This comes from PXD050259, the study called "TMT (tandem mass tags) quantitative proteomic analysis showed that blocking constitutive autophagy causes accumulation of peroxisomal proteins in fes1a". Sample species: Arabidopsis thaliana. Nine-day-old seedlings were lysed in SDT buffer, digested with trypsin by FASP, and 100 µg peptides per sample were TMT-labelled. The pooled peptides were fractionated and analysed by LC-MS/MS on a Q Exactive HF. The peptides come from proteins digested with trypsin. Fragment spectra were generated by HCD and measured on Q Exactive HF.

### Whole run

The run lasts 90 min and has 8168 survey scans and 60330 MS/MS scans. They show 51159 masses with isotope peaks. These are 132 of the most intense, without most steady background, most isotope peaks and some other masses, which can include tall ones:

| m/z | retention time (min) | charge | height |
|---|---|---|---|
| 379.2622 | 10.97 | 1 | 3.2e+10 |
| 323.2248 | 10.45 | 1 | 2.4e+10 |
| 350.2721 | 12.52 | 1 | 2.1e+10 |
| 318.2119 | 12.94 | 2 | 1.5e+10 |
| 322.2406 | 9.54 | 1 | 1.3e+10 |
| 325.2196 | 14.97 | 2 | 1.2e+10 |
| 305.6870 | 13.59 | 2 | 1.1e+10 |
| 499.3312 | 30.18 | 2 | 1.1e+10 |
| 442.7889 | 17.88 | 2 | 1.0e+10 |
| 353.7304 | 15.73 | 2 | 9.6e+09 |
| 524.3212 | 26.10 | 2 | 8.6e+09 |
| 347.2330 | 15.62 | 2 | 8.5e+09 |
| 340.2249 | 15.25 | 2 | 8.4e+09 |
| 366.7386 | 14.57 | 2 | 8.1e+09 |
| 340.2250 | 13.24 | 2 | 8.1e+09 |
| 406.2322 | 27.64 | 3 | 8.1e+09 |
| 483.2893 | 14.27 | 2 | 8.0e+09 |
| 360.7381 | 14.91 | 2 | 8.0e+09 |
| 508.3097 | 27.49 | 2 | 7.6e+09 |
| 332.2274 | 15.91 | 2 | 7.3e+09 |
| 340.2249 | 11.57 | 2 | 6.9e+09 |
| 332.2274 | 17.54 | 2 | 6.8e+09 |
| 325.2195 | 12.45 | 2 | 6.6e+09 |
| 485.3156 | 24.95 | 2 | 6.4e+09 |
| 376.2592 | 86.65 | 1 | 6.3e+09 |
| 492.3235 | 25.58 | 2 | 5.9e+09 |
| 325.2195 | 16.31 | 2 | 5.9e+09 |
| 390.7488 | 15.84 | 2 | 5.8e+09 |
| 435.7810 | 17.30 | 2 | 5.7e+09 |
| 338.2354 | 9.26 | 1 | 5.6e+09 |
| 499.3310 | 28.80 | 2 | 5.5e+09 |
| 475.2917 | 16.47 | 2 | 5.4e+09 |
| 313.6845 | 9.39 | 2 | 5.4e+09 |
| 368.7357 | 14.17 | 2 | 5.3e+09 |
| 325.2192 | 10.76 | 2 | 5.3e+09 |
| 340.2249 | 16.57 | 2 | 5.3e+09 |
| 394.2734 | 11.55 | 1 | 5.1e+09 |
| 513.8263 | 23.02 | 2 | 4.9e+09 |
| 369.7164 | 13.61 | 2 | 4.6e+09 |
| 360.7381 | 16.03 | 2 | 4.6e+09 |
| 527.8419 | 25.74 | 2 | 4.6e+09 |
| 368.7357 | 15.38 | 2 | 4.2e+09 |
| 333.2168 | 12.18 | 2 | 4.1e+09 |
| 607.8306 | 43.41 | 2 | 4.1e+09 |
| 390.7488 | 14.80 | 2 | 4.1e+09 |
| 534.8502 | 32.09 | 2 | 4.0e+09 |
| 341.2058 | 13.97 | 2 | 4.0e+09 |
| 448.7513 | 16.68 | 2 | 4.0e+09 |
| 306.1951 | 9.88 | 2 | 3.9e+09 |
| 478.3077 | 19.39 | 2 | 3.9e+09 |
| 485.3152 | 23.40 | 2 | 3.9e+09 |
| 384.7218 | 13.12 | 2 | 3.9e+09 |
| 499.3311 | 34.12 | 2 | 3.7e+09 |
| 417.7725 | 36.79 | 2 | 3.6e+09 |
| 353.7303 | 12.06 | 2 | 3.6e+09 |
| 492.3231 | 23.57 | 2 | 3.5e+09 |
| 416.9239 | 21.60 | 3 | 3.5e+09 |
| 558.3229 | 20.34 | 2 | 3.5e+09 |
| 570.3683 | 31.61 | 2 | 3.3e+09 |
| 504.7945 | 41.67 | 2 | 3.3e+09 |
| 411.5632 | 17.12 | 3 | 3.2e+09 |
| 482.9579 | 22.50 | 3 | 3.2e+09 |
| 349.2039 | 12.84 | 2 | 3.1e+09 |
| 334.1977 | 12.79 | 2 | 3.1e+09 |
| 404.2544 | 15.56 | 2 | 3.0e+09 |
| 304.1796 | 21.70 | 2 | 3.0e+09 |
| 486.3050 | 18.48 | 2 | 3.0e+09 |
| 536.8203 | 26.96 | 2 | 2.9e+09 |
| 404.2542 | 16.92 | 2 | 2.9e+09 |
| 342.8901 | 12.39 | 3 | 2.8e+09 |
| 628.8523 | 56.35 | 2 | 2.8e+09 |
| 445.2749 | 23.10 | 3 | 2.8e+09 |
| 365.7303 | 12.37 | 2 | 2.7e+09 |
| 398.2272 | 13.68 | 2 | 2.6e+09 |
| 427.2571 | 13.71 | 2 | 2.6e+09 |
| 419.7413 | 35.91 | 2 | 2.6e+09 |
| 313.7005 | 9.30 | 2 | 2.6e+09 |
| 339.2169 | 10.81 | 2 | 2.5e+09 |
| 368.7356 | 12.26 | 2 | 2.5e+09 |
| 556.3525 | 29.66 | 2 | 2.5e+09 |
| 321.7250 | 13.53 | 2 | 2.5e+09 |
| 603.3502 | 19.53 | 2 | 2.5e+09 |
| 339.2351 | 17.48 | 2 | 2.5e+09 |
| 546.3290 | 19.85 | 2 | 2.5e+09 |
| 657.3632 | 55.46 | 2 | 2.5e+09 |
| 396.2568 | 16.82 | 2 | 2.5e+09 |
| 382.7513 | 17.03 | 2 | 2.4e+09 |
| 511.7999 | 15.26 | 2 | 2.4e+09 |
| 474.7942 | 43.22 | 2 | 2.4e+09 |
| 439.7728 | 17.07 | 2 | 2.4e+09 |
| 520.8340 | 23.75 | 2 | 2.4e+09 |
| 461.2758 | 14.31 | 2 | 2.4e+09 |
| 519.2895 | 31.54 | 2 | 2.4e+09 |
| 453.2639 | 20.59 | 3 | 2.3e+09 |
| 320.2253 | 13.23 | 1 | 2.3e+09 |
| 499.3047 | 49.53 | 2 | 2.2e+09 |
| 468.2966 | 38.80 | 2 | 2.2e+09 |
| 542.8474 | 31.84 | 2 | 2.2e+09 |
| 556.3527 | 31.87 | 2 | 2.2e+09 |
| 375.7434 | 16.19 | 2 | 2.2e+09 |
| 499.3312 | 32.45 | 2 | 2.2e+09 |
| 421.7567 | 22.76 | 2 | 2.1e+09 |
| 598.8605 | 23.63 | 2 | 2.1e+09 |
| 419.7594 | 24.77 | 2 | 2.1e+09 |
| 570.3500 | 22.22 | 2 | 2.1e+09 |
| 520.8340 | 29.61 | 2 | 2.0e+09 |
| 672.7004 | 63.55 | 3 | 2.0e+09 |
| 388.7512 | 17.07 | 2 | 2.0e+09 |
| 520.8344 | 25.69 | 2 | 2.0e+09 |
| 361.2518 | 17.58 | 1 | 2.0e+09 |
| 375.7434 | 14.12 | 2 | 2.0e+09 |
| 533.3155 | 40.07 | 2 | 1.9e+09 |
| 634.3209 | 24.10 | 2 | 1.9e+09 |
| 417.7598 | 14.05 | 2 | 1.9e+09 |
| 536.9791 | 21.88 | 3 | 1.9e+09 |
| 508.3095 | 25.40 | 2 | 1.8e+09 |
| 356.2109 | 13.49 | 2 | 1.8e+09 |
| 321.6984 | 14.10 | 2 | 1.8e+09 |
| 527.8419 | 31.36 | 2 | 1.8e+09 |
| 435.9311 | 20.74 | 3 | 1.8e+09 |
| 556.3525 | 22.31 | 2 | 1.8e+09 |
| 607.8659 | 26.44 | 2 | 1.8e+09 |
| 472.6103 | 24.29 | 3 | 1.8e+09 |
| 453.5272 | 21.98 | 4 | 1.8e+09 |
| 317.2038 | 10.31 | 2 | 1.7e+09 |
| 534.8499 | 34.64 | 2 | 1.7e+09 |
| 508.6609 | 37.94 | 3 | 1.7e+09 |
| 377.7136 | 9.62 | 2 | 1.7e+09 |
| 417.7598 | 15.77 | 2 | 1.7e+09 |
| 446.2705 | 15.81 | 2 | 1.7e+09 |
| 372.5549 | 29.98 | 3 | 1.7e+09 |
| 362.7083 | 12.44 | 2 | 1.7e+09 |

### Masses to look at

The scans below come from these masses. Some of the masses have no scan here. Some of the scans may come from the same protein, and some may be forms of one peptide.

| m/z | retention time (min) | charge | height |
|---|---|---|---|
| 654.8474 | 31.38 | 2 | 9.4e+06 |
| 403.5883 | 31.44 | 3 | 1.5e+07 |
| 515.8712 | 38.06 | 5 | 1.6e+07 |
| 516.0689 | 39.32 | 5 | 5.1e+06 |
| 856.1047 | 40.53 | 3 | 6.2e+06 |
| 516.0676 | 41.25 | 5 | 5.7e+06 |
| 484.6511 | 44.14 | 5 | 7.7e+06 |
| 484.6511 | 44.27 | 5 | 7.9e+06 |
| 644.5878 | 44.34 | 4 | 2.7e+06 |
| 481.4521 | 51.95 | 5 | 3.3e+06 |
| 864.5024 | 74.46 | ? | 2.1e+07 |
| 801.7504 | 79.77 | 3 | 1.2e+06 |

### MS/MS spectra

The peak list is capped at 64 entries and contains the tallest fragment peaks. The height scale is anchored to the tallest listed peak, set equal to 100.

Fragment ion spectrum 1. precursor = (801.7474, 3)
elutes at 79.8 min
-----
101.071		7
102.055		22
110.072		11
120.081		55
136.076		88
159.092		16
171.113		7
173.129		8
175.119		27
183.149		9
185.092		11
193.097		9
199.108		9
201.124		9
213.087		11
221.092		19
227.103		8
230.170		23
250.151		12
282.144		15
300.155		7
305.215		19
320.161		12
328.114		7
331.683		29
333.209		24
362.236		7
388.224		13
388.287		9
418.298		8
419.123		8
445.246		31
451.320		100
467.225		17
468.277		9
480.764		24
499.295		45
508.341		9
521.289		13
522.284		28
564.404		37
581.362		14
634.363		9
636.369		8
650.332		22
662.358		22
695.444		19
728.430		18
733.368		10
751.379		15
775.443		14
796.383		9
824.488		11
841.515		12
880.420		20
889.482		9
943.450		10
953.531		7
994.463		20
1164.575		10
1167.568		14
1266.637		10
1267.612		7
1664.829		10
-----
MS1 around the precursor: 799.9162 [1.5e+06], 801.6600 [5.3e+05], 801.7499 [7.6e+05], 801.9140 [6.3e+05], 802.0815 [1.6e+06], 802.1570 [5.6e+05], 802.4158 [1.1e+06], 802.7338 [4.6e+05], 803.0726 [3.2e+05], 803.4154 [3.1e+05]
Proposed sequence: [+304.2071]-GHYLNATAGTC[+57.0215]EEMIK[+304.2071]
Conf.: 50%
Next best: [+304.2071]-GHYLNATAGTC[+57.0215]EEMLK[+304.2071] (confidence 50%)
These differ only by I and L, which have the same mass.
Source protein: Ribulose bisphosphate carboxylase large chain (rbcL, O03042) (or a close relative)
Assignments under the best match: 451.320 [y1]; 136.076 [immonium Y]; 499.295 [b2]; 564.404 [y2]; 445.246 [b5 2+]; 331.683 [b3 2+]; 522.284 [b7-H2O 2+]; 480.764 [b6 2+]; 662.358 [b3]; 102.055 [immonium E]; 695.444 [y3]; 305.215 [whole tag]; 775.443 [b4]; 388.224 [b4 2+]; 250.151 [b2 2+]; 110.072 [immonium H]; 824.488 [y4]; 634.363 [a3]; 889.482 [b5]; 419.123 [int. C[+57.0215]EE]; 953.531 [y5]; 362.236 [b1]

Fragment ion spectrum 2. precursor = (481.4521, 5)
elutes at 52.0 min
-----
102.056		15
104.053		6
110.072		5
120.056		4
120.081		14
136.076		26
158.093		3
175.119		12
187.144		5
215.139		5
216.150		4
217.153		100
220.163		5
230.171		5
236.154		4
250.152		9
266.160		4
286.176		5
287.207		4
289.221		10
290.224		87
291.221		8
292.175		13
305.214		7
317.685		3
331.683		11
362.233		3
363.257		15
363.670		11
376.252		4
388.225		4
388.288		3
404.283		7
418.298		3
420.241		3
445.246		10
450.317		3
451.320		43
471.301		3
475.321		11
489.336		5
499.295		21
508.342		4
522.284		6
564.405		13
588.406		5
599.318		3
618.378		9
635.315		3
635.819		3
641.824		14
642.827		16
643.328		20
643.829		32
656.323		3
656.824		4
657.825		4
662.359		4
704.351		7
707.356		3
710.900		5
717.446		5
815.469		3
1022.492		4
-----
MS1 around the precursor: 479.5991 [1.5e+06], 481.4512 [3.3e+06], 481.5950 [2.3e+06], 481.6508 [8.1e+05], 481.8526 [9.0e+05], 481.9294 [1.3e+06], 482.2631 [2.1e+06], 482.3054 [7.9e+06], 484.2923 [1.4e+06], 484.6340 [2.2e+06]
Proposed sequence: [+304.2071]-GHYLNATAGTC[+57.0215]EEMIK[+304.2071]
Conf.: 45%
Next best: [+304.2071]-GHYLNATAGTC[+57.0215]EEMLK[+304.2071] (confidence 45%)
These differ only by I and L, which have the same mass.
Source protein: Ribulose bisphosphate carboxylase large chain (rbcL, O03042) (or a close relative)
Assignments under the best match: 451.320 [y1]; 136.076 [immonium Y]; 499.295 [b2]; 102.056 [immonium E]; 564.405 [y2]; 331.683 [b3 2+]; 445.246 [b5 2+]; 250.152 [b2 2+]; 305.214 [whole tag]; 522.284 [b7-H2O 2+]; 104.053 [immonium M]; 110.072 [immonium H]; 388.225 [b4 2+]; 662.359 [b3]; 471.301 [a2]; 362.233 [b1]

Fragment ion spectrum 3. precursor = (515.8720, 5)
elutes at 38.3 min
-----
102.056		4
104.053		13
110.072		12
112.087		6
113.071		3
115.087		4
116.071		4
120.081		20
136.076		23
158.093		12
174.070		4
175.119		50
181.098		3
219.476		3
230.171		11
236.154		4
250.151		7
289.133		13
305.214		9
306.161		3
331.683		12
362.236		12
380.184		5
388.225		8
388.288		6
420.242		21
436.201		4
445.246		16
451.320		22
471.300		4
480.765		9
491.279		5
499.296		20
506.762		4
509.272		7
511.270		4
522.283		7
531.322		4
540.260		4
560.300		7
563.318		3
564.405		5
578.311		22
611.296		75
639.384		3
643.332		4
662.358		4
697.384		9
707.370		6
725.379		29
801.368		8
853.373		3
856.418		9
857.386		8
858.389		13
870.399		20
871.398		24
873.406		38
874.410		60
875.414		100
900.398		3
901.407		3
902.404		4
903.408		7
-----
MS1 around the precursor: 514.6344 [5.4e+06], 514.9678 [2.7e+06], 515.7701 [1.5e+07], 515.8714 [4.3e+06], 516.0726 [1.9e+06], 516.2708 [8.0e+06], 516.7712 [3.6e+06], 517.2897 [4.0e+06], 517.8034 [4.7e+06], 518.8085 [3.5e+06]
Proposed sequence: [+304.2071]-GHYLNATAGTC[+57.0215]EEM[+15.9949]IK[+304.2071]R
Conf.: 50%
Next best: [+304.2071]-GHYLNATAGTC[+57.0215]EEM[+15.9949]LK[+304.2071]R (confidence 50%)
These differ only by I and L, which have the same mass.
Source protein: Ribulose bisphosphate carboxylase large chain (rbcL, O03042) (or a close relative)
Assignments under the best match: 175.119 [y1]; 136.076 [immonium Y]; 499.296 [b2]; 445.246 [b5 2+]; 104.053 [immonium M]; 158.093 [y1-NH3]; 362.236 [b1]; 331.683 [b3 2+]; 110.072 [immonium H]; 305.214 [whole tag]; 480.765 [b6 2+]; 388.225 [b4 2+]; 522.283 [b7-H2O 2+]; 250.151 [b2 2+]; 112.087 [immonium R-NH3]; 662.358 [b3]; 531.322 [y6-CH4SO 2+]; 102.056 [immonium E]; 471.300 [a2]; 643.332 [y7 2+]; 563.318 [y6 2+]

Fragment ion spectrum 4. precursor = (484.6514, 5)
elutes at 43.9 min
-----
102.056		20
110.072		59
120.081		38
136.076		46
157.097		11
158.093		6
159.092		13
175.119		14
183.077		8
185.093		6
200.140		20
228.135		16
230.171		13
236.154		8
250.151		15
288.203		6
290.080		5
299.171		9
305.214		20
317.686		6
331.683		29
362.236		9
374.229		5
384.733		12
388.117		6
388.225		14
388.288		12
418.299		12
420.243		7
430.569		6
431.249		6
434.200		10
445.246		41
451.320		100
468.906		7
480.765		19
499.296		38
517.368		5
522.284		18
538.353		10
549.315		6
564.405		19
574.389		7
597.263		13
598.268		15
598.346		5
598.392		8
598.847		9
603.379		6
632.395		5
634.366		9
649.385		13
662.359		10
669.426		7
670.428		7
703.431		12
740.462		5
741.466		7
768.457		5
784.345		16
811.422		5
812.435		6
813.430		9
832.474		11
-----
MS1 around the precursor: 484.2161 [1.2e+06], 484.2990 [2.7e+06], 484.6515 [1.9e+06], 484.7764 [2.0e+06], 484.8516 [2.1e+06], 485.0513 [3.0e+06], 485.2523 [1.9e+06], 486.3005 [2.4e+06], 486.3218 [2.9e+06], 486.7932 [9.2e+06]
Proposed sequence: [+304.2071]-GHYLNATAGTC[+57.0215]EEM[+15.9949]IK[+304.2071]
Conf.: 50%
Next best: [+304.2071]-GHYLNATAGTC[+57.0215]EEM[+15.9949]LK[+304.2071] (confidence 50%)
These differ only by I and L, which have the same mass.
Source protein: Ribulose bisphosphate carboxylase large chain (rbcL, O03042) (or a close relative)
Assignments under the best match: 451.320 [y1]; 110.072 [immonium H]; 136.076 [immonium Y]; 445.246 [b5 2+]; 499.296 [b2]; 331.683 [b3 2+]; 102.056 [immonium E]; 200.140 [int. LN-CO]; 305.214 [whole tag]; 564.405 [y2]; 480.765 [b6 2+]; 522.284 [b7-H2O 2+]; 228.135 [int. LN]; 250.151 [b2 2+]; 388.225 [b4 2+]; 662.359 [b3]; 362.236 [b1]; 634.366 [a3]; 299.171 [int. LNA]; 290.080 [int. C[+57.0215]E]

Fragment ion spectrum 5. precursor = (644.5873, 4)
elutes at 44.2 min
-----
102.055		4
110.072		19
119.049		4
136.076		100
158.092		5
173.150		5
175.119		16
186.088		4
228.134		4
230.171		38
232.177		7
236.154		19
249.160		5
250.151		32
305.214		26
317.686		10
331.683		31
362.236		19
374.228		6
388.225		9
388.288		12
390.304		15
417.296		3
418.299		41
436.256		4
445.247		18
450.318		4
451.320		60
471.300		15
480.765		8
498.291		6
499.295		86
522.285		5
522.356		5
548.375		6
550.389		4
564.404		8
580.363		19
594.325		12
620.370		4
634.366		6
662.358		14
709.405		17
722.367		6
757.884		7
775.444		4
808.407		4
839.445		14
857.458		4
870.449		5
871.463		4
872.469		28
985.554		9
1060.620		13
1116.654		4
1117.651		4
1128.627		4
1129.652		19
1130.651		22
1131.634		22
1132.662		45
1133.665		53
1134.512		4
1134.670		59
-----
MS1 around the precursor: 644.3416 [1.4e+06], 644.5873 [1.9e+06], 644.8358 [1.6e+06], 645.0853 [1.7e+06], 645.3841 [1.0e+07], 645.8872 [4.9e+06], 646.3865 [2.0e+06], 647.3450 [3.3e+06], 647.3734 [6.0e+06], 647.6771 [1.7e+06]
Proposed sequence: [+304.2071]-GHYLNATAGTC[+57.0215]EEM[+15.9949]IK[+304.2071]R
Conf.: 50%
Next best: [+304.2071]-GHYLNATAGTC[+57.0215]EEM[+15.9949]LK[+304.2071]R (confidence 50%)
These differ only by I and L, which have the same mass.
Source protein: Ribulose bisphosphate carboxylase large chain (rbcL, O03042) (or a close relative)
Assignments under the best match: 136.076 [immonium Y]; 499.295 [b2]; 250.151 [b2 2+]; 331.683 [b3 2+]; 305.214 [whole tag]; 110.072 [immonium H]; 362.236 [b1]; 445.247 [b5 2+]; 175.119 [y1]; 471.300 [a2]; 662.358 [b3]; 388.225 [b4 2+]; 480.765 [b6 2+]; 757.884 [y10 2+]; 722.367 [y9 2+]; 634.366 [a3]; 522.285 [b7-H2O 2+]; 158.092 [y1-NH3]; 186.088 [int. NA]; 102.055 [immonium E]; 775.444 [b4]; 228.134 [int. LN]; 808.407 [y11 2+]

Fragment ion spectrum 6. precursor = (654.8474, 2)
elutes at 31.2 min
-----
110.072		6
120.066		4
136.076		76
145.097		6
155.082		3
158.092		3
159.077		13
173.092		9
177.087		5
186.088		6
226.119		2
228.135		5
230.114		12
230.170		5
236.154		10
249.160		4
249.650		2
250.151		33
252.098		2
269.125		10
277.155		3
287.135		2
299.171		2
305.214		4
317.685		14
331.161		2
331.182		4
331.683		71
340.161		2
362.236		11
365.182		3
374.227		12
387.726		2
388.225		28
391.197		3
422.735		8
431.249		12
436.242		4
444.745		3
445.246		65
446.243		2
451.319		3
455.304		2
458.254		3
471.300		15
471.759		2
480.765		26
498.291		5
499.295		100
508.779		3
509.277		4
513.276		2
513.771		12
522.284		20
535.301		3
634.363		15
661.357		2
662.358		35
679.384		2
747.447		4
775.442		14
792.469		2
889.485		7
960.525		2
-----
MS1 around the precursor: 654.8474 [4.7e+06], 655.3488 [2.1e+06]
Proposed sequence: [+304.2071]-GHYLNATAGT
Conf.: 99%
Next best: none close
Source protein: Ribulose bisphosphate carboxylase large chain (rbcL, O03042) (or a close relative)
Assignments: 499.295 [b2]; 136.076 [immonium Y]; 445.246 [b5 2+]; 662.358 [b3]; 480.765 [b6 2+]; 522.284 [b7-H2O 2+]; 634.363 [a3]; 471.300 [a2]; 775.442 [b4]; 159.077 [y2-H2O]; 230.114 [y3-H2O]; 362.236 [b1]; 269.125 [int. NAT-H2O]; 173.092 [int. AT]; 889.485 [b5]; 110.072 [immonium H]; 145.097 [int. AT-CO]; 186.088 [int. NA]; 228.135 [int. LN]; 177.087 [y2]; 249.160 [int. YL-CO]; 436.242 [b5-H2O 2+]; 120.066 [y1]; 747.447 [a4]; 305.214 [whole tag]; 155.082 [int. AT-H2O]; 277.155 [int. YL]; 391.197 [int. YLN]; 158.092 [int. NA-CO]; 471.759 [b6-H2O 2+]; 287.135 [int. NAT]; 299.171 [int. LNA]; 960.525 [b6]; 331.161 [y4-H2O]

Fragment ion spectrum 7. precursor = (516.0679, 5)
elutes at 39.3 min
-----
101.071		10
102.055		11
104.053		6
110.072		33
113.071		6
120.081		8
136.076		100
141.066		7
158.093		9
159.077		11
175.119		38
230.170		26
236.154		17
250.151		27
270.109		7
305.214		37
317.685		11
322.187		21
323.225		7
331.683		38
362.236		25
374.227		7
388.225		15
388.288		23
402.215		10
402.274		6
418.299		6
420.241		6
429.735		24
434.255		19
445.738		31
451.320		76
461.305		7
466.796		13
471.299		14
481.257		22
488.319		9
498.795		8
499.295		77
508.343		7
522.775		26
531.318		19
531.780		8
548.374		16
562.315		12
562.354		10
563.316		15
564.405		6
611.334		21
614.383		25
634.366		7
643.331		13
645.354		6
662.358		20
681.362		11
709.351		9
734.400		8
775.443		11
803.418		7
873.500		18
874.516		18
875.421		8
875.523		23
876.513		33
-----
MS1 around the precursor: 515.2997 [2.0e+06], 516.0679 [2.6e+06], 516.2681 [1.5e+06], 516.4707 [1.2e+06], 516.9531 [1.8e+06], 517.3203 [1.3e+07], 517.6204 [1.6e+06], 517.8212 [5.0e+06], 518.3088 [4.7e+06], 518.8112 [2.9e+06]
Proposed sequence: [+304.2071]-GHYLN[+0.9840]ATAGTC[+57.0215]EEM[+15.9949]IK[+304.2071]R
Conf.: 50%
Next best: [+304.2071]-GHYLN[+0.9840]ATAGTC[+57.0215]EEM[+15.9949]LK[+304.2071]R (confidence 50%)
These differ only by I and L, which have the same mass.
Source protein: Ribulose bisphosphate carboxylase large chain (rbcL, O03042) (or a close relative)
Assignments under the best match: 136.076 [immonium Y]; 499.295 [b2]; 175.119 [y1]; 331.683 [b3 2+]; 305.214 [whole tag]; 110.072 [immonium H]; 445.738 [b5 2+]; 250.151 [b2 2+]; 522.775 [b7-H2O 2+]; 362.236 [b1]; 481.257 [b6 2+]; 611.334 [y7-CH4SO 2+]; 662.358 [b3]; 531.318 [y6-CH4SO 2+]; 388.225 [b4 2+]; 563.316 [y6 2+]; 471.299 [a2]; 643.331 [y7 2+]; 466.796 [y5-CH4SO 2+]; 159.077 [int. GT]; 775.443 [b4]; 102.055 [immonium E]; 158.093 [y1-NH3]; 498.795 [y5 2+]; 531.780 [b7 2+]; 634.366 [a3]; 141.066 [int. GT-H2O]; 104.053 [immonium M]

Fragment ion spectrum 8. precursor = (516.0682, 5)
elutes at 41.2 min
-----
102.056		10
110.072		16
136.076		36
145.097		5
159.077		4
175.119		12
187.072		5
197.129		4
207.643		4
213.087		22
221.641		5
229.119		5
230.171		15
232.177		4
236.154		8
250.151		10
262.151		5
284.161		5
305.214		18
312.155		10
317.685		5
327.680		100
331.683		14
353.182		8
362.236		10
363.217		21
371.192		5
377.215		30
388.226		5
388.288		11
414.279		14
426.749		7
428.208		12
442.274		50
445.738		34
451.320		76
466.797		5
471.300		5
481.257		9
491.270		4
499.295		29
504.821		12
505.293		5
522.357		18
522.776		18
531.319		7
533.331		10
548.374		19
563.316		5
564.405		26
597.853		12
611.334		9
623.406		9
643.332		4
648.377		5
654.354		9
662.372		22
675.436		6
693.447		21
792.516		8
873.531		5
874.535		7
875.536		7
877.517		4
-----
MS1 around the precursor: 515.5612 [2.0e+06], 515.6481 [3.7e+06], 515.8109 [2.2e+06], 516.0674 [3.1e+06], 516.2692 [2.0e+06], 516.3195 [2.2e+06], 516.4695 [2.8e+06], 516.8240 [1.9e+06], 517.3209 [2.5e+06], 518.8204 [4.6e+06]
Proposed sequence: [+304.2071]-GHYLN[+0.9840]ATAGTC[+57.0215]EEM[+15.9949]IK[+304.2071]R
Conf.: 50%
Next best: [+304.2071]-GHYLN[+0.9840]ATAGTC[+57.0215]EEM[+15.9949]LK[+304.2071]R (confidence 50%)
These differ only by I and L, which have the same mass.
Source protein: Ribulose bisphosphate carboxylase large chain (rbcL, O03042) (or a close relative)
Assignments under the best match: 136.076 [immonium Y]; 445.738 [b5 2+]; 499.295 [b2]; 522.776 [b7-H2O 2+]; 305.214 [whole tag]; 110.072 [immonium H]; 331.683 [b3 2+]; 175.119 [y1]; 102.056 [immonium E]; 250.151 [b2 2+]; 362.236 [b1]; 481.257 [b6 2+]; 611.334 [y7-CH4SO 2+]; 531.319 [y6-CH4SO 2+]; 471.300 [a2]; 388.226 [b4 2+]; 563.316 [y6 2+]; 643.332 [y7 2+]

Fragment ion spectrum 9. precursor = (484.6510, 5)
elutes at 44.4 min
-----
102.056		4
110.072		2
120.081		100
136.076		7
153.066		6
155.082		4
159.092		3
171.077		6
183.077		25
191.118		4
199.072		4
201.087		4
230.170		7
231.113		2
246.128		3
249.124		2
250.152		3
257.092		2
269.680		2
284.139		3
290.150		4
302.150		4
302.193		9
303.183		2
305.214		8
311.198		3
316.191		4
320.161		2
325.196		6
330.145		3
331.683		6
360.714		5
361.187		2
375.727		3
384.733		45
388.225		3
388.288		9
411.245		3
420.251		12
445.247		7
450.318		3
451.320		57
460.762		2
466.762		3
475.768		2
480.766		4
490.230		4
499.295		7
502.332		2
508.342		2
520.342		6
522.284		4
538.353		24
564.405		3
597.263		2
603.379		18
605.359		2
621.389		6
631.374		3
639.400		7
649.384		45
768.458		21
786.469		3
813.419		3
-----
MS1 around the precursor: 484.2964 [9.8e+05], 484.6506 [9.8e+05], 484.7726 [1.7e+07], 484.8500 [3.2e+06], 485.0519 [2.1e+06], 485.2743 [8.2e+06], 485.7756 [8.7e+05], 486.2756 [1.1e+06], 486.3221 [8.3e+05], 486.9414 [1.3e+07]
Proposed sequence: [+304.2071]-GHYLNATAGTC[+57.0215]EEM[+15.9949]IK[+304.2071]
Conf.: 45%
Next best: [+304.2071]-GHYLNATAGTC[+57.0215]EEM[+15.9949]LK[+304.2071] (confidence 45%)
These differ only by I and L, which have the same mass.
Source protein: Ribulose bisphosphate carboxylase large chain (rbcL, O03042) (or a close relative)
Assignments under the best match: 451.320 [y1]; 305.214 [whole tag]; 445.247 [b5 2+]; 136.076 [immonium Y]; 499.295 [b2]; 331.683 [b3 2+]; 480.766 [b6 2+]; 522.284 [b7-H2O 2+]; 102.056 [immonium E]; 564.405 [y2]; 388.225 [b4 2+]; 250.152 [b2 2+]; 110.072 [immonium H]

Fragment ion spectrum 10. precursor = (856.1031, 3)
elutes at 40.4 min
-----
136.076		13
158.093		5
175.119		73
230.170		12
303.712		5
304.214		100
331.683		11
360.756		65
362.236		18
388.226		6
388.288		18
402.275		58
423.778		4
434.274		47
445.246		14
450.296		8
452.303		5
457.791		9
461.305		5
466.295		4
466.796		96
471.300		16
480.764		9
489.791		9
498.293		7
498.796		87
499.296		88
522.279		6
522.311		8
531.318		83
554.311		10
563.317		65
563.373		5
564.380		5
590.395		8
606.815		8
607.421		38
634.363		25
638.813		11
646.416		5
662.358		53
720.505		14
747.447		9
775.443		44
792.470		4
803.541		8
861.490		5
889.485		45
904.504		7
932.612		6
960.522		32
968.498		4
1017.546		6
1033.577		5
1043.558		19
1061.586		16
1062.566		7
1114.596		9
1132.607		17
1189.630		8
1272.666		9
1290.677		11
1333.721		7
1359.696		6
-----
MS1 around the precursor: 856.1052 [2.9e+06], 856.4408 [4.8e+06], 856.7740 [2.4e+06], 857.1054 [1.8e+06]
Proposed sequence: [+304.2071]-GHYLNATAGTC[+47.9847]EEM[+15.9949]IK[+304.2071]R
Conf.: 45%
Next best: [+304.2071]-GHYLNATAGTC[+47.9847]EEM[+15.9949]LK[+304.2071]R (confidence 45%)
These differ only by I and L, which have the same mass.
Source protein: Ribulose bisphosphate carboxylase large chain (rbcL, O03042) (or a close relative)
Assignments under the best match: 304.214 [y2 2+]; 466.796 [y5-CH4SO 2+]; 499.296 [b2]; 498.796 [y5 2+]; 531.318 [y6-CH4SO 2+]; 175.119 [y1]; 360.756 [y3 2+]; 563.317 [y6 2+]; 402.275 [y4-CH4SO 2+]; 662.358 [b3]; 434.274 [y4 2+]; 889.485 [b5]; 775.443 [b4]; 607.421 [y2]; 960.522 [b6]; 634.363 [a3]; 1043.558 [b7-H2O]; 362.236 [b1]; 1132.607 [b8]; 471.300 [a2]; 445.246 [b5 2+]; 720.505 [y3]; 136.076 [immonium Y]; 331.683 [b3 2+]; 638.813 [y7 2+]; 1290.677 [b10]; 554.311 [y6-H2O 2+]; 1114.596 [b8-H2O]; 489.791 [y5-H2O 2+]; 480.764 [b6 2+]; 747.447 [a4]; 1272.666 [b10-H2O]; 1189.630 [b9]; 606.815 [y7-CH4SO 2+]; 590.395 [y2-NH3]; 803.541 [y4-CH4SO]; 522.279 [b7-H2O 2+]; 388.226 [b4 2+]; 158.093 [y1-NH3]; 861.490 [a5]

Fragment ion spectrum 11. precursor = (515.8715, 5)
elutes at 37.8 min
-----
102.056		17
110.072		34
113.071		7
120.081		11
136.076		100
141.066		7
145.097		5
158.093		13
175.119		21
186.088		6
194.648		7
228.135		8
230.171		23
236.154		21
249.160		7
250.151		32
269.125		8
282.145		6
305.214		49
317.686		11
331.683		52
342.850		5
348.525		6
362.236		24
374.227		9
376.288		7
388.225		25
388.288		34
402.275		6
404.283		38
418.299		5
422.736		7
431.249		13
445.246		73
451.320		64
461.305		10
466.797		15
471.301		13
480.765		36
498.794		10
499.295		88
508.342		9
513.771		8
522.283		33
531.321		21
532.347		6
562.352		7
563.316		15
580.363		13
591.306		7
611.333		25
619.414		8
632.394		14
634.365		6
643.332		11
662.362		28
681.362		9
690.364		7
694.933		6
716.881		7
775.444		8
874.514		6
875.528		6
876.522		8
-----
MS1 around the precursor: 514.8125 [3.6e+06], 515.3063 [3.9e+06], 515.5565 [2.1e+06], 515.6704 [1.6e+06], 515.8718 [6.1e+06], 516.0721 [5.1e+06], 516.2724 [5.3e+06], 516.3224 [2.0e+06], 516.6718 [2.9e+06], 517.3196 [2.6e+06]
Proposed sequence: [+304.2071]-GHYLNATAGTC[+57.0215]EEM[+15.9949]IK[+304.2071]R
Conf.: 50%
Next best: [+304.2071]-GHYLNATAGTC[+57.0215]EEM[+15.9949]LK[+304.2071]R (confidence 50%)
These differ only by I and L, which have the same mass.
Source protein: Ribulose bisphosphate carboxylase large chain (rbcL, O03042) (or a close relative)
Assignments under the best match: 136.076 [immonium Y]; 499.295 [b2]; 445.246 [b5 2+]; 331.683 [b3 2+]; 305.214 [whole tag]; 480.765 [b6 2+]; 110.072 [immonium H]; 522.283 [b7-H2O 2+]; 250.151 [b2 2+]; 662.362 [b3]; 388.225 [b4 2+]; 611.333 [y7-CH4SO 2+]; 362.236 [b1]; 531.321 [y6-CH4SO 2+]; 175.119 [y1]; 102.056 [immonium E]; 563.316 [y6 2+]; 466.797 [y5-CH4SO 2+]; 471.301 [a2]; 158.093 [y1-NH3]; 643.332 [y7 2+]; 498.794 [y5 2+]; 228.135 [int. LN]; 775.444 [b4]; 634.365 [a3]; 186.088 [int. NA]

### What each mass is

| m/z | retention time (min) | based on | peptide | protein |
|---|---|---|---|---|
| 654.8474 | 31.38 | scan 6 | [+304.2071]-GHYLNATAGT | rbcL (or a close relative) |
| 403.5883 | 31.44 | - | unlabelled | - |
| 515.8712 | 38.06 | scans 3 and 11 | [+304.2071]-GHYLNATAGTC[+57.0215]EEM[+15.9949]IK[+304.2071]R (I or L uncertain) | rbcL (or a close relative) |
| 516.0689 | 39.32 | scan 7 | [+304.2071]-GHYLN[+0.9840]ATAGTC[+57.0215]EEM[+15.9949]IK[+304.2071]R (I or L uncertain) | rbcL (or a close relative) |
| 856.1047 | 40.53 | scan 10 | [+304.2071]-GHYLNATAGTC[+47.9847]EEM[+15.9949]IK[+304.2071]R (I or L uncertain) | rbcL (or a close relative) |
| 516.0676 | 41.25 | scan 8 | [+304.2071]-GHYLN[+0.9840]ATAGTC[+57.0215]EEM[+15.9949]IK[+304.2071]R (I or L uncertain) | rbcL (or a close relative) |
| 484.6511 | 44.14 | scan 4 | [+304.2071]-GHYLNATAGTC[+57.0215]EEM[+15.9949]IK[+304.2071] (I or L uncertain) | rbcL (or a close relative) |
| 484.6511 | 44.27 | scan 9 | [+304.2071]-GHYLNATAGTC[+57.0215]EEM[+15.9949]IK[+304.2071] (I or L uncertain) | rbcL (or a close relative) |
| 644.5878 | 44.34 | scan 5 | [+304.2071]-GHYLNATAGTC[+57.0215]EEM[+15.9949]IK[+304.2071]R (I or L uncertain) | rbcL (or a close relative) |
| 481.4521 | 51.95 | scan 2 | [+304.2071]-GHYLNATAGTC[+57.0215]EEMIK[+304.2071] (I or L uncertain) | rbcL (or a close relative) |
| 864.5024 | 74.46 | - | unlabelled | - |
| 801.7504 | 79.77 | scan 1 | [+304.2071]-GHYLNATAGTC[+57.0215]EEMIK[+304.2071] (I or L uncertain) | rbcL (or a close relative) |

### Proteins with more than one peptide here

- Scans 1, 2, 3, 4, 5, 6, 7, 8, 9, 10 and 11: 3 peptides of Ribulose bisphosphate carboxylase large chain (rbcL, O03042). These scans cover residues 237-253 of its 479 residues. Each could also come from a close relative.